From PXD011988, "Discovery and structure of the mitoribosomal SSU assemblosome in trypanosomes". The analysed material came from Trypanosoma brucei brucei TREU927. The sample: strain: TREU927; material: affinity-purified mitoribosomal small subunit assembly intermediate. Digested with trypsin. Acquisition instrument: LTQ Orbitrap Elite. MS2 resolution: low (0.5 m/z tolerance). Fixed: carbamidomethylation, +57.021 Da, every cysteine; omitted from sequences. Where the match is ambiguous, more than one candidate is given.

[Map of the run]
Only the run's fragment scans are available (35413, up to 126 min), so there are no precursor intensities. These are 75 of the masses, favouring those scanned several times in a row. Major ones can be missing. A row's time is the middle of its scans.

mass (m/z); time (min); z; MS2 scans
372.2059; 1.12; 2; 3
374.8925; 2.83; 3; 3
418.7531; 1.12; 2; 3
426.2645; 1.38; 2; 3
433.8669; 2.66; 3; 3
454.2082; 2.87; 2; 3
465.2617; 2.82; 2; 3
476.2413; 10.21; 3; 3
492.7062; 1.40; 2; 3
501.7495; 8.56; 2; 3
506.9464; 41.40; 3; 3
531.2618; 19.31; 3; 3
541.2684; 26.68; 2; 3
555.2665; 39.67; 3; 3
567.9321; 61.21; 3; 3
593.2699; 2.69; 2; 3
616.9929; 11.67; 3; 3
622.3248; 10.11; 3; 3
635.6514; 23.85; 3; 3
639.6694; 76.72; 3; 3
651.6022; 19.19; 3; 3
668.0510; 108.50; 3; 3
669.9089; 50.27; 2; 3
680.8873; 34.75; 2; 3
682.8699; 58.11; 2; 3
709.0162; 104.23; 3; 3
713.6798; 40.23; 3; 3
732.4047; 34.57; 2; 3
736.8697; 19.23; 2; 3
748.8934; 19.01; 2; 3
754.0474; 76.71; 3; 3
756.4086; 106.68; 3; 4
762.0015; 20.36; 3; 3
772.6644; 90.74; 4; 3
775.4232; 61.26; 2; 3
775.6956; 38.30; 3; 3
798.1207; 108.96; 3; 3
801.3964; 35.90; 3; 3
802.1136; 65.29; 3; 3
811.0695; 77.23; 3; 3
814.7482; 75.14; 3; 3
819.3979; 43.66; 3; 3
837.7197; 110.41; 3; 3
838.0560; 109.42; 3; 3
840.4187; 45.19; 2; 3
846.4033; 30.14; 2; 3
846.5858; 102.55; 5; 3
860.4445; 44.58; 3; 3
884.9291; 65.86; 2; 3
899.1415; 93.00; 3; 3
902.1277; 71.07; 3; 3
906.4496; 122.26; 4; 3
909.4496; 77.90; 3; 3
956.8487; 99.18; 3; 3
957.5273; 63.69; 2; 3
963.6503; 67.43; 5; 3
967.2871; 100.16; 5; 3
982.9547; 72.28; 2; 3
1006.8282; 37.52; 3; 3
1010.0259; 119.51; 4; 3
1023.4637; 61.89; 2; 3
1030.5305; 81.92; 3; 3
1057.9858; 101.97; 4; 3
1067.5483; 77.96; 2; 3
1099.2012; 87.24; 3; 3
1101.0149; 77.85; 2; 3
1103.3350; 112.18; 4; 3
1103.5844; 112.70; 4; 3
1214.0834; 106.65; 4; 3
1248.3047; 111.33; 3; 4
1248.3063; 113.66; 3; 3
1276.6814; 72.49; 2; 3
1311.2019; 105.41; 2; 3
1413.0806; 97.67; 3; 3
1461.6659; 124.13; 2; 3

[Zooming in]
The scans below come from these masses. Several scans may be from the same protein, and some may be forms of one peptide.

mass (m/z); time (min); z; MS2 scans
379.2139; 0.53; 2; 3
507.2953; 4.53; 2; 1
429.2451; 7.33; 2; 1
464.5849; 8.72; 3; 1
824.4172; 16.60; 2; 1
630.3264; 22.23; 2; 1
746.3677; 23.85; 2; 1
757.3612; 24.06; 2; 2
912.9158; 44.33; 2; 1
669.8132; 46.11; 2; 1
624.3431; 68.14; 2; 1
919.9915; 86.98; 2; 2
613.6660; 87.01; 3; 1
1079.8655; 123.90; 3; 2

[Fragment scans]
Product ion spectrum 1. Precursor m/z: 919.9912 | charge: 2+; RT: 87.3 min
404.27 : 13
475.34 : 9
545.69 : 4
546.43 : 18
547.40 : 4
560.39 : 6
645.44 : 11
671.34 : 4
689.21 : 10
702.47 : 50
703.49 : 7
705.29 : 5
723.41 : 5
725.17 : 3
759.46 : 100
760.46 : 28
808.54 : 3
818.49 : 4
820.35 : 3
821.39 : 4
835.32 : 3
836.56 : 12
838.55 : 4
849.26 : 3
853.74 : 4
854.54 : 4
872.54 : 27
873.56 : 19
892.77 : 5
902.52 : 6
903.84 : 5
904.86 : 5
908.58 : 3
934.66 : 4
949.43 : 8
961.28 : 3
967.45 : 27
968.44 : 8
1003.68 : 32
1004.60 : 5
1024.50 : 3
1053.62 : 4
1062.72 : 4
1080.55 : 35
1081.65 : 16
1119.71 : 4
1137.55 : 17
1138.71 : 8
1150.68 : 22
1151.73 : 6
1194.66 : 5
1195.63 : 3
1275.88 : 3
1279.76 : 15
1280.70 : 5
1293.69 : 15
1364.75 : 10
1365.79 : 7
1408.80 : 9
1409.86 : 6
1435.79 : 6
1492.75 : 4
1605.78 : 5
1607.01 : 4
Assigned peaks: 404.27: y4; 475.34: y5; 546.43: y6; 645.44: y7; 702.47: y8; 759.46: y9; 872.54: y10; 1003.68: y11; 1150.68: y12; 1279.76: y13; 1408.80: y14; 560.39: b5; 689.21: b6; 836.56: b7; 967.45: b8; 1080.55: b9; 1137.55: b10; 1194.66: b11; 1293.69: b12; 1364.75: b13; 1435.79: b14; 1492.75: b15; 1605.78: b16; 854.54: y10-H2O; 671.34: b6-H2O; 818.49: b7-H2O; 949.43: b8-H2O; 1062.72: b9-H2O; 1119.71: b10-H2O; 808.54: a7; 547.40: y6 13C; 703.49: y8 13C; 760.46: y9 13C; 873.56: y10 13C; 968.44: b8 13C; 1004.60: y11 13C; 1081.65: b9 13C; 1138.71: b10 13C; 1151.73: y12 13C; 1195.63: b11 13C; 1280.70: y13 13C; 1365.79: b13 13C; 1409.86: y14 13C
Proposed sequence: LGFLEEFMIGGVAAGLSK
Match confidence: 0.99
Close rivals: nothing close
Protein: ADP/ATP translocase (Tb10.61.1810, Q388C4)

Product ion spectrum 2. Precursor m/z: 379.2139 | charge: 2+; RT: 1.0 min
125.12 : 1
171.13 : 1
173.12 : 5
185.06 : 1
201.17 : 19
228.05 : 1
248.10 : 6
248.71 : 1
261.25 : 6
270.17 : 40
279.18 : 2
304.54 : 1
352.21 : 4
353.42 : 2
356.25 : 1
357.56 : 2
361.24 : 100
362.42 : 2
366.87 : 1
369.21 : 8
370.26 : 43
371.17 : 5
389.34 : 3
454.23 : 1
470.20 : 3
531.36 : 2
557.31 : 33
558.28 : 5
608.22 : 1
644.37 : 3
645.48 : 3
Assigned peaks: 369.21: y3; 470.20: y4; 557.31: y5; 279.18: y5^2; 644.37: y6; 201.17: b2; 389.34: b4; 352.21: y3-NH3; 270.17: b3-H2O; 173.12: a2; 361.24: a4; 370.26: prec-H2O^2; 558.28: y5 13C
Proposed sequence: ISSTPPR
Match confidence: 0.85
Close rivals: nothing close
Protein: Uncharacterized protein (Tb04.1D20.370, Q57Y20)

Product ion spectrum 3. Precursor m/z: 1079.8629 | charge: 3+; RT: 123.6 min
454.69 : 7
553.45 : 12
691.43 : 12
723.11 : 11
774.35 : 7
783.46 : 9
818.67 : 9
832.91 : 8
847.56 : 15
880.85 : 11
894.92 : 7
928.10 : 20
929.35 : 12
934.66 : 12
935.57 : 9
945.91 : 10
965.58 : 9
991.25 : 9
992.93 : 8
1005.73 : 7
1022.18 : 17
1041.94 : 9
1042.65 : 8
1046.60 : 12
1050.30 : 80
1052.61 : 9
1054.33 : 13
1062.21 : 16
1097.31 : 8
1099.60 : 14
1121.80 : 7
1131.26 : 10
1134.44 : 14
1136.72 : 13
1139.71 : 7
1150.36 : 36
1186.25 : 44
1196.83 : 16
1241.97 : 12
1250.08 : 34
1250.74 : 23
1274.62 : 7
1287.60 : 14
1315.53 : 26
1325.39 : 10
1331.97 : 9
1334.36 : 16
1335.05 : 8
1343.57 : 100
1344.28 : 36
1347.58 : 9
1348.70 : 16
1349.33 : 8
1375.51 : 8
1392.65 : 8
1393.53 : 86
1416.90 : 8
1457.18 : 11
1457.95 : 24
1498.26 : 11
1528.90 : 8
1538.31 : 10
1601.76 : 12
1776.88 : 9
Assigned peaks: none
Proposed sequence: no confident match

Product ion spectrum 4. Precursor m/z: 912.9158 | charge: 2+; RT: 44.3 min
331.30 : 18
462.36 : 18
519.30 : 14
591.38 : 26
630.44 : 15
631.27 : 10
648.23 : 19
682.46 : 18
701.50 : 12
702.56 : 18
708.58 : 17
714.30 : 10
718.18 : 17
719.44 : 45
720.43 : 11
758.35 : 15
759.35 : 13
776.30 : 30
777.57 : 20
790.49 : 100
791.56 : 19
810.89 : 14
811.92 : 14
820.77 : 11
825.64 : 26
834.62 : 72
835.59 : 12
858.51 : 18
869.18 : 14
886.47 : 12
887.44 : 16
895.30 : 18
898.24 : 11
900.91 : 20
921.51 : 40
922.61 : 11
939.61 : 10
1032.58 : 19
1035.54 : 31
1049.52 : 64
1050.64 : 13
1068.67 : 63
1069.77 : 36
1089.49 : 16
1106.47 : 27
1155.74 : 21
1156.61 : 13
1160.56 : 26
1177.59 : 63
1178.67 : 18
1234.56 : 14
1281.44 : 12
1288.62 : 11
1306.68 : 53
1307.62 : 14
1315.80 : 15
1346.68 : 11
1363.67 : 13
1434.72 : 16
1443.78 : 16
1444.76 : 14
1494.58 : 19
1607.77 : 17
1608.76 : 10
Assigned peaks: 331.30: y3; 462.36: y4; 591.38: y5; 719.44: y6; 790.49: y7; 921.51: y8; 1049.52: y9; 1177.59: y10; 1306.68: y11; 1434.72: y12; 718.18: y12^2; 810.89: y14^2; 519.30: b5; 648.23: b6; 776.30: b7; 1035.54: b9; 1106.47: b10; 1234.56: b11; 1363.67: b12; 1494.58: b13; 1607.77: b14; 701.50: y6-H2O; 1032.58: y9-NH3; 1160.56: y10-NH3; 1288.62: y11-H2O; 758.35: b7-H2O; 886.47: b8-H2O; 887.44: b8-NH3; 1089.49: b10-NH3; 1346.68: b12-NH3; 720.43: y6 13C; 791.56: y7 13C; 922.61: y8 13C; 1050.64: y9 13C; 1178.67: y10 13C; 1307.62: y11 13C; 1608.76: b14 13C
Proposed sequence: FGGEQEQQMAQEMLAK
Match confidence: 0.99
Close rivals: nothing close
Protein: Uncharacterized protein (Tb04.1D20.370, Q57Y20)

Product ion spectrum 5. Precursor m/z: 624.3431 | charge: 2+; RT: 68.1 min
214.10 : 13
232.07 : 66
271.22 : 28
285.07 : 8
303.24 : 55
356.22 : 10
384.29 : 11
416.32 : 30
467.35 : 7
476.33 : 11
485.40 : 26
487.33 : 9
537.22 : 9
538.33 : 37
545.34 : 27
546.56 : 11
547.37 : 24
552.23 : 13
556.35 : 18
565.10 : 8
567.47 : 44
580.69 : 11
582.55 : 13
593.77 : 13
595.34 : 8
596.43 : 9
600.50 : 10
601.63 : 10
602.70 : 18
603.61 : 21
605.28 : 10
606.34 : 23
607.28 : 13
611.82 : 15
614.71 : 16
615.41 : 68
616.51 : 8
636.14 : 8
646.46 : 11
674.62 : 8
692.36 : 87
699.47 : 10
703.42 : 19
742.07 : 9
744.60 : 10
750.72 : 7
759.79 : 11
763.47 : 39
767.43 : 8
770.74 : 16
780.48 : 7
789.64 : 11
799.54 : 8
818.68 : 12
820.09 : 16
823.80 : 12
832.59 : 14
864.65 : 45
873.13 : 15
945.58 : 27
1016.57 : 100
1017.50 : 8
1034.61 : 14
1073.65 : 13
Assigned peaks: 303.24: y2; 416.32: y3; 1016.57: y8; 232.07: b3; 945.58: b9; 1073.65: b10; 214.10: b3-H2O; 545.34: a6; 615.41: prec-H2O^2; 1017.50: y8 13C
Proposed sequence: SGSVIECVLKR
Match confidence: 0.30
Close rivals: nothing close
Protein: mRNA (guanine-N(7))-methyltransferase (Tb11.02.4550, Q384Z7), if the peptide is right

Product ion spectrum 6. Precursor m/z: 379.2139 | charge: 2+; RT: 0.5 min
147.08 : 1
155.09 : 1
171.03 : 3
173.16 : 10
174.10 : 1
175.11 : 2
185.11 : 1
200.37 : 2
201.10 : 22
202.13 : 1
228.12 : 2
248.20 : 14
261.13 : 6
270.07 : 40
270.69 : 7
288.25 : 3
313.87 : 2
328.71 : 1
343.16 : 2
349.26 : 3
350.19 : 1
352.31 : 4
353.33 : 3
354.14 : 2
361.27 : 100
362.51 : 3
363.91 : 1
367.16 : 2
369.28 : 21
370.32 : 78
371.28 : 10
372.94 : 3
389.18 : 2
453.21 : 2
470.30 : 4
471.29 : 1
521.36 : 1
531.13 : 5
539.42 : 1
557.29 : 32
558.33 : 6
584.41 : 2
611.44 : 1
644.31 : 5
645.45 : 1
Same precursor as scan 2. Shared peaks include scan 2's b2, y3, y4, y5 and y6.
Assigned peaks: 369.28: y3; 470.30: y4; 557.29: y5; 644.31: y6; 201.10: b2; 288.25: b3; 270.07: b3-H2O; 173.16: a2; 370.32: prec-H2O^2; 471.29: y4 13C; 558.33: y5 13C; 645.45: y6 13C
Proposed sequence: ISSTPPR
Match confidence: 0.90
Close rivals: nothing close
Protein: Uncharacterized protein (Tb04.1D20.370, Q57Y20)

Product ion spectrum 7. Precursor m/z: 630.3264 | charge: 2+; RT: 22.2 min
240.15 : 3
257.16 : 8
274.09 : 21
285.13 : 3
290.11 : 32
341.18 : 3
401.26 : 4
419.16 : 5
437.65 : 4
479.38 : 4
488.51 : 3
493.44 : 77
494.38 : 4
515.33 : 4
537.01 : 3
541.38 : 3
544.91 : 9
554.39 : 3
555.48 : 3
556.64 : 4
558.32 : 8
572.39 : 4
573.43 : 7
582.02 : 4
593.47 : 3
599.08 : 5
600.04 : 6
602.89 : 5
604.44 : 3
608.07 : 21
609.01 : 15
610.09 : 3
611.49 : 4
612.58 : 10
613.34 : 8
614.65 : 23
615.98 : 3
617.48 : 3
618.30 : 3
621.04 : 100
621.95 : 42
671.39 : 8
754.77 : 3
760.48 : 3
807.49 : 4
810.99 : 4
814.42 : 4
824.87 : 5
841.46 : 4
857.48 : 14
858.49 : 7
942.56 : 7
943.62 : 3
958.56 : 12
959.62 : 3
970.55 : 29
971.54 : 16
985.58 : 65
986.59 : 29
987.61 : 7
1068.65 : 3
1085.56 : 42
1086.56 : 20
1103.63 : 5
Assigned peaks: none
Proposed sequence: no peptide assigned

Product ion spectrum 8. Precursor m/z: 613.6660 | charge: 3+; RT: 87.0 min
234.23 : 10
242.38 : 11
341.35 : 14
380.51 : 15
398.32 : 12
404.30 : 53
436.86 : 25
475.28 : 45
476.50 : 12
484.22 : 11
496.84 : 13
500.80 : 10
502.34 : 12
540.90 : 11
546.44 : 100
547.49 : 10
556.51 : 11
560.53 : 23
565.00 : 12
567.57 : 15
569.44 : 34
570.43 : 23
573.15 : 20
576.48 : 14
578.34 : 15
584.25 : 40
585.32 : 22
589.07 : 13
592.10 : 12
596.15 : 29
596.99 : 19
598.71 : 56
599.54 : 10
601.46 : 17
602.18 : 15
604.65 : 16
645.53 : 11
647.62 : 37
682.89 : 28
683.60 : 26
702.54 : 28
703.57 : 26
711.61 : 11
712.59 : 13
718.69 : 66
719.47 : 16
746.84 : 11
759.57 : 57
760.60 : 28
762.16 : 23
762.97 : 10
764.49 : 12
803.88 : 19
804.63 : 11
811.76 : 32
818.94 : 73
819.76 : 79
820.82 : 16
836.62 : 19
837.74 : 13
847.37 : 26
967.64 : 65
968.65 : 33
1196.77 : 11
The same neutral mass as scan 1, in a different charge state and at about the same time. Recurring here: scan 1's b7, b8, y4, y5, y6, y7, y8 and y9.
Assigned peaks: 234.23: y2; 404.30: y4; 475.28: y5; 546.44: y6; 645.53: y7; 702.54: y8; 759.57: y9; 380.51: y9^2; 436.86: y10^2; 502.34: y11^2; 836.62: b7; 967.64: b8; 540.90: b9^2; 569.44: b10^2; 647.62: b12^2; 682.89: b13^2; 718.69: b14^2; 746.84: b15^2; 803.88: b16^2; 847.37: b17^2; 589.07: b11-H2O^2; 560.53: b5 or b10-H2O^2; 547.49: y6 13C; 760.60: y9 13C; 968.65: b8 13C
Proposed sequence: LGFLEEFMIGGVAAGLSK
Match confidence: 0.90
Close rivals: nothing close
Protein: ADP/ATP translocase (Tb10.61.1810, Q388C4)

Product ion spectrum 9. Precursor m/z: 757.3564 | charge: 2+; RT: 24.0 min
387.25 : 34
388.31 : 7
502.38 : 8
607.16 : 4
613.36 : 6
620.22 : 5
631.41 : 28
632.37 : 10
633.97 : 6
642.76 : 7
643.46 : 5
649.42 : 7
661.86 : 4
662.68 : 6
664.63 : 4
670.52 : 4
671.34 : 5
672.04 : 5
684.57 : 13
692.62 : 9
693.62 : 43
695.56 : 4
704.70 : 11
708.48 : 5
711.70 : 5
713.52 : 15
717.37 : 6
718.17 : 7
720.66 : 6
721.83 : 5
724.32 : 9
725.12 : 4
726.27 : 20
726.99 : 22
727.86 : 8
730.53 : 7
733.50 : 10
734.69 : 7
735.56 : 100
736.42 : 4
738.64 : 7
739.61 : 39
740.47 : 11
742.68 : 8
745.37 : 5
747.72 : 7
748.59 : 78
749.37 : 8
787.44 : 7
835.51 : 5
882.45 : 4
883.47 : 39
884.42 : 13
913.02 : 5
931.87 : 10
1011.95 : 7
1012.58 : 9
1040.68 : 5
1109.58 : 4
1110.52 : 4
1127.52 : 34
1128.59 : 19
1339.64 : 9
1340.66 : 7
Assigned peaks: 387.25: y3; 502.38: y4; 631.41: y5; 1128.59: y10; 883.47: b9; 1012.58: b10; 1127.52: b11; 1339.64: b13; 613.36: y5-H2O; 1109.58: b11-H2O; 748.59: prec-H2O^2; 388.31: y3 13C; 632.37: y5 13C; 884.42: b9 13C; 1340.66: b13 13C
Proposed sequence: ANISATSTDEDVLR with a sodium ion in place of a proton (+21.982 Da); the site is not settled
Match confidence: 0.90
Close rivals: nothing close
Protein: Uncharacterized protein (Tb04.1D20.370, Q57Y20)

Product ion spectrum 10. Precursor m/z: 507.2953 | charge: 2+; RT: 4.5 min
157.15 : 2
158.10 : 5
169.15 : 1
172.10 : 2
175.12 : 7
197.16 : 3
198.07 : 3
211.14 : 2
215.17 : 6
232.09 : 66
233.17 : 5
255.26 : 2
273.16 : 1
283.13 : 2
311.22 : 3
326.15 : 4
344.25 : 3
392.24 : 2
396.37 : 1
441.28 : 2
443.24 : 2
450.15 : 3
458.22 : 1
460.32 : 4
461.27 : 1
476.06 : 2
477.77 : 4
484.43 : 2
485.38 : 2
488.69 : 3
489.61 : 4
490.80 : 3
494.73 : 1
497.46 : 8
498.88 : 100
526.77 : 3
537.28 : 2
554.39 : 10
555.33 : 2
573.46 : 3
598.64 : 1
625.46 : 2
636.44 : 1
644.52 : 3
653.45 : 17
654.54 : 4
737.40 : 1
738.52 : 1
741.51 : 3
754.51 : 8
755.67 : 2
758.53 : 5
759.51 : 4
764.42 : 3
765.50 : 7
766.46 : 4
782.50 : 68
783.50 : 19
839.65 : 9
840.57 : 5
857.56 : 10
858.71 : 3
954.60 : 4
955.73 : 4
Assigned peaks: 175.12: y1; 232.09: y2; 460.32: y4; 573.46: y5; 644.52: y6; 758.53: y7; 857.56: y8; 441.28: b4; 554.39: b5; 653.45: b6; 782.50: b7; 839.65: b8; 158.10: y1-NH3; 215.17: y2-NH3; 344.25: y3-NH3; 443.24: y4-NH3; 741.51: y7-NH3; 764.42: b7-H2O; 765.50: b7-NH3; 625.46: a6; 754.51: a7; 461.27: y4 13C; 654.54: b6 13C; 766.46: b7-NH3 13C; 783.50: b7 13C; 858.71: y8 13C
Proposed sequence: RVNAIVEGR
Match confidence: 0.99
Close rivals: nothing close
Protein: Uncharacterized protein (Tb04.1D20.370, Q57Y20)

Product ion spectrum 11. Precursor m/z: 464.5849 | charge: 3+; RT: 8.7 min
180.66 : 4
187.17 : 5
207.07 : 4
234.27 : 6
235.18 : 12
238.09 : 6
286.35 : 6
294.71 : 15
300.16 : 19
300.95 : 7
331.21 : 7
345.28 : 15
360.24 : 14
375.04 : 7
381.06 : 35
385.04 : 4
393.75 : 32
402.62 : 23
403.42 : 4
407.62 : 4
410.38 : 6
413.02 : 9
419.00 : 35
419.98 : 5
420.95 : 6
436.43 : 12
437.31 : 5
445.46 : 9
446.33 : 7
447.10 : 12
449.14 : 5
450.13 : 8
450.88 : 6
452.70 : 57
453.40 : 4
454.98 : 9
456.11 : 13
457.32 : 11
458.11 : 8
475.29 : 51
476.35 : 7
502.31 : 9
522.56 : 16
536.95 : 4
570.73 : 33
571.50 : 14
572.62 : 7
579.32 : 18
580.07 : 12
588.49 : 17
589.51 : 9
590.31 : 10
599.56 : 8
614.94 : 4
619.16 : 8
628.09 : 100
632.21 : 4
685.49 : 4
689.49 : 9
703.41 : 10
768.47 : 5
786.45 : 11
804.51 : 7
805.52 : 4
Assigned peaks: 331.21: y3; 475.29: y5; 703.41: y7; 590.31: y11^2; 689.49: b6; 345.28: b6^2; 522.56: b10-H2O^2; 294.71: y6^2 or b5^2; 393.75: b7-H2O^2 or y8-H2O^2; 402.62: b7^2 or y8^2; 588.49: y6 or b5; 786.45: b7-H2O or y8-H2O; 476.35: y5 13C
Proposed sequence: IVLM(ox)DTDISGAIK
Match confidence: 0.70
Close rivals: nothing close
Protein: Guanylate kinase, putative (Tb10.6k15.3960, Q38AS6), if the peptide is right

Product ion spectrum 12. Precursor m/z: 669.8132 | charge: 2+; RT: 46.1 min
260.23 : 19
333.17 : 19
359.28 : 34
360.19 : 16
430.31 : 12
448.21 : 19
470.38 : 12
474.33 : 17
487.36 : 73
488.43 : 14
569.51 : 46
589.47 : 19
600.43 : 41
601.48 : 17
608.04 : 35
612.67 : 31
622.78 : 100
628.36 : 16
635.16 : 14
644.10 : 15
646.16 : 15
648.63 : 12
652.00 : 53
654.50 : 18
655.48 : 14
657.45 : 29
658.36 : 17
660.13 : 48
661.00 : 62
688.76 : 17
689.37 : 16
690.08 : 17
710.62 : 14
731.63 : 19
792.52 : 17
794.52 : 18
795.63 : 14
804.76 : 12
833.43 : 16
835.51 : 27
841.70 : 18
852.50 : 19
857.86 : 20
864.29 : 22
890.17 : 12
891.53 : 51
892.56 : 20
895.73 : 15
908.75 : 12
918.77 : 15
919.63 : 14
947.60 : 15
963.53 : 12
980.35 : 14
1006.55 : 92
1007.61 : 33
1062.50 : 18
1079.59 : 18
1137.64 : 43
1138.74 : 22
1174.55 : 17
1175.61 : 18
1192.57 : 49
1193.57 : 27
Assigned peaks: 260.23: y2; 359.28: y3; 487.36: y4; 600.43: y5; 731.63: y6; 891.53: y7; 1006.55: y8; 1137.64: y9; 569.51: y9^2; 333.17: b3; 448.21: b4; 980.35: b8; 1079.59: b9; 1192.57: b10; 470.38: y4-NH3; 1062.50: b9-NH3; 1174.55: b10-H2O; 1175.61: b10-NH3; 661.00: prec-H2O^2; 488.43: y4 13C; 601.48: y5 13C; 892.56: y7 13C; 1007.61: y8 13C; 1138.74: y9 13C; 1193.57: b10 13C
Proposed sequence: NSMDCMLQVIK
Match confidence: 0.99
Close rivals: nothing close
Protein: ADP/ATP translocase (Tb10.61.1810, Q388C4)

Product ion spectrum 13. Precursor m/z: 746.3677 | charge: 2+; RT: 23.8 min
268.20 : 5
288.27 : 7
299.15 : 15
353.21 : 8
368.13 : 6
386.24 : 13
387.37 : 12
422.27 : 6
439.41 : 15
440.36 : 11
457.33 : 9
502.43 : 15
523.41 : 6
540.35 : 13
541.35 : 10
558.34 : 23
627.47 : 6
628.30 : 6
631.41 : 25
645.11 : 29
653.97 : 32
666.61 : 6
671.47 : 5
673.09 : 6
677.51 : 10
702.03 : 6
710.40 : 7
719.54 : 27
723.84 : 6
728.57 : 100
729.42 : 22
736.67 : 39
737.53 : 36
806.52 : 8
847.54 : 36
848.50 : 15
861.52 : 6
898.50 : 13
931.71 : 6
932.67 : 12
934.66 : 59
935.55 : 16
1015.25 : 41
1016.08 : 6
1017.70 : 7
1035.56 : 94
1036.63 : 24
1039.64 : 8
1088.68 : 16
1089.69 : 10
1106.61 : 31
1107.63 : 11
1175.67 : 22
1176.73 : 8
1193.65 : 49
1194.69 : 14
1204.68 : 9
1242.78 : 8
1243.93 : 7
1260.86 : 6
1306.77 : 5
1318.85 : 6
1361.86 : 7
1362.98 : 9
Compared with scan 9, this peptide measures about 21.98 Da lighter. The peaks in common include that scan's y3, y4 and y5. Moved by the same mass: that scan's b9 to 861.52, y10 to 1106.61.
Assigned peaks: 288.27: y2; 387.37: y3; 502.43: y4; 631.41: y5; 847.54: y7; 934.66: y8; 1035.56: y9; 1106.61: y10; 1193.65: y11; 1306.77: y12; 653.97: y12^2; 299.15: b3; 386.24: b4; 457.33: b5; 558.34: b6; 861.52: b9; 1204.68: b12; 1175.67: y11-H2O; 645.11: y12-H2O^2; 702.03: y13-H2O^2; 368.13: b4-H2O; 439.41: b5-H2O; 540.35: b6-H2O; 627.47: b7-H2O; 628.30: b7-NH3; 848.50: y7 13C; 935.55: y8 13C; 1036.63: y9 13C; 1107.63: y10 13C; 1176.73: y11-H2O 13C; 1194.69: y11 13C
Proposed sequence: ANISATSTDEDVLR
Match confidence: 0.99
Close rivals: nothing close
Protein: Uncharacterized protein (Tb04.1D20.370, Q57Y20)

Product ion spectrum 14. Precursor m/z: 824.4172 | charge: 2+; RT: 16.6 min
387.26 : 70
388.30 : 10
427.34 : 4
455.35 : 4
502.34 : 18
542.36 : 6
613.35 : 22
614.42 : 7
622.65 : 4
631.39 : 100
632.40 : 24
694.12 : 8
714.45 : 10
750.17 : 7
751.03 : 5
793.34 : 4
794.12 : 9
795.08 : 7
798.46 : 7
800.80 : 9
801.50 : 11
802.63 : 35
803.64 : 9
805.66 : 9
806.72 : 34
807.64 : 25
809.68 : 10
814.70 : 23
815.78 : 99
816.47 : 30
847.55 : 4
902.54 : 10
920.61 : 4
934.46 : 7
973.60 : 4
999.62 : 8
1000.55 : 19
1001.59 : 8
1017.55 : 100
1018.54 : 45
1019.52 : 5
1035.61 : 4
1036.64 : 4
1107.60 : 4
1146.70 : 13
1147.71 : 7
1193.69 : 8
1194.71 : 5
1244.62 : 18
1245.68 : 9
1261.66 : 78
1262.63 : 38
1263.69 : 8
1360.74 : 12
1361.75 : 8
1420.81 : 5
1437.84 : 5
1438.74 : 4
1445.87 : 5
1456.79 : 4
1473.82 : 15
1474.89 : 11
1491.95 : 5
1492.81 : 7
Relative to scan 13, this peptide measures about 156.10 Da heavier. Shared peaks include that scan's y3, y4, y5, y7, y8, y9 and y11. Moved by the same mass: that scan's b3 to 455.35 (b4 here), b4 to 542.36 (b5 here), b6 to 714.45 (b7 here), b9 to 1017.55 (b10 here), b12 to 1360.74 (b13 here).
Assigned peaks: 387.26: y3; 502.34: y4; 631.39: y5; 847.55: y7; 934.46: y8; 1035.61: y9; 1193.69: y11; 1420.81: y13; 455.35: b4; 542.36: b5; 714.45: b7; 801.50: b8; 902.54: b9; 1017.55: b10; 1146.70: b11; 1261.66: b12; 1360.74: b13; 1473.82: b14; 999.62: b10-H2O; 1000.55: b10-NH3; 1244.62: b12-NH3; 1456.79: b14-NH3; 427.34: a4; 1445.87: a14; 613.35: b6 or y5-H2O; 815.78: prec-H2O^2; 388.30: y3 13C; 632.40: y5 13C; 1001.59: b10-NH3 13C; 1018.54: b10 13C; 1147.71: b11 13C; 1194.71: y11 13C; 1245.68: b12-NH3 13C; 1262.63: b12 13C; 1361.75: b13 13C; 1474.89: b14 13C
Proposed sequence: RANISATSTDEDVLR
Match confidence: 0.99
Close rivals: nothing close
Protein: Uncharacterized protein (Tb04.1D20.370, Q57Y20)

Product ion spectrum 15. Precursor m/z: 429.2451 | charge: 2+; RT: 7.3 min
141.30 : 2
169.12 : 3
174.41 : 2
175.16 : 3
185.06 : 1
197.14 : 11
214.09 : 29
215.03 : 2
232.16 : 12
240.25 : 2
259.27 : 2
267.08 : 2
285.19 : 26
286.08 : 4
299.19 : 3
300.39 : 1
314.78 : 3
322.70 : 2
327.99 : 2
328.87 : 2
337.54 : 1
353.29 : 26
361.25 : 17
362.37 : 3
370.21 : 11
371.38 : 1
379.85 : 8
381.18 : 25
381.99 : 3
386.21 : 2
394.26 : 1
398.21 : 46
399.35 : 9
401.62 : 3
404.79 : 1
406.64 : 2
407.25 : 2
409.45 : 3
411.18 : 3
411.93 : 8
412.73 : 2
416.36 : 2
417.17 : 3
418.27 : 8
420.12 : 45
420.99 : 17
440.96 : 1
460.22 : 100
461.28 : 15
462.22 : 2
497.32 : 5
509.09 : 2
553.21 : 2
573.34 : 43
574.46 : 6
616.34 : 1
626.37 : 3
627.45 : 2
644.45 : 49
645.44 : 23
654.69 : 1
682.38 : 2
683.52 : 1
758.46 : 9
Against scan 10, this peptide measures about 156.10 Da lighter. Shared peaks include scan 10's y1, y2, y4, y5, y6 and y7. Shifted by that mass: that scan's b4 to 285.19 (b3 here), b5 to 398.21 (b4 here), b6 to 497.32 (b5 here).
Assigned peaks: 175.16: y1; 232.16: y2; 361.25: y3; 460.22: y4; 573.34: y5; 644.45: y6; 758.46: y7; 379.85: y7^2; 214.09: b2; 285.19: b3; 398.21: b4; 497.32: b5; 197.14: b2-NH3; 381.18: b4-NH3; 420.12: prec-H2O^2; 362.37: y3 13C; 381.99: b4-NH3 13C; 399.35: b4 13C; 461.28: y4 13C; 574.46: y5 13C; 645.44: y6 13C
Proposed sequence: VNAIVEGR
Match confidence: 0.99
Close rivals: nothing close
Protein: Uncharacterized protein (Tb04.1D20.370, Q57Y20)

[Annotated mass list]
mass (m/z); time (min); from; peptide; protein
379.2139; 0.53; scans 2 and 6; ISSTPPR; Tb04.1D20.370
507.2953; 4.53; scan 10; RVNAIVEGR; Tb04.1D20.370
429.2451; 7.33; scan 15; VNAIVEGR; Tb04.1D20.370
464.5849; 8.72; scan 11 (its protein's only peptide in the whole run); IVLM(ox)DTDISGAIK (uncertain); Guanylate kinase, putative (Q38AS6), if the peptide is right (rests on one peptide)
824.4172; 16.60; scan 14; RANISATSTDEDVLR; Tb04.1D20.370
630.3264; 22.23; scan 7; no label; -
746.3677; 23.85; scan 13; ANISATSTDEDVLR; Tb04.1D20.370
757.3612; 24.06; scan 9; ANISATSTDEDVLR and a sodium ion in place of a proton (+21.982 Da), position not fixed by the fragments; Tb04.1D20.370
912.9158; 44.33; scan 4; FGGEQEQQMAQEMLAK; Tb04.1D20.370
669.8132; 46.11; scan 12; NSMDCMLQVIK; ADP/ATP translocase (Q388C4)
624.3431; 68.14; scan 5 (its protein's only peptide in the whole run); SGSVIECVLKR (only a guess); mRNA (guanine-N(7))-methyltransferase (Q384Z7), if the peptide is right (rests on one peptide)
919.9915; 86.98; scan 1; LGFLEEFMIGGVAAGLSK; ADP/ATP translocase (Q388C4)
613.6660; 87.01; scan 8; LGFLEEFMIGGVAAGLSK; ADP/ATP translocase (Q388C4)
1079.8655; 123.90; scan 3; no label; -

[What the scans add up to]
- Scans 1, 8 and 12: 2 peptides of ADP/ATP translocase (Tb10.61.1810, Q388C4). These scans cover residues 12-29 and 255-265 of its 307 residues.
- Scans 2, 4, 6, 9, 10, 13, 14 and 15: 6 peptides of Uncharacterized protein (Tb04.1D20.370, Q57Y20). These scans cover residues 812-818, 827-835, 838-852 and 897-912 of its 915 residues.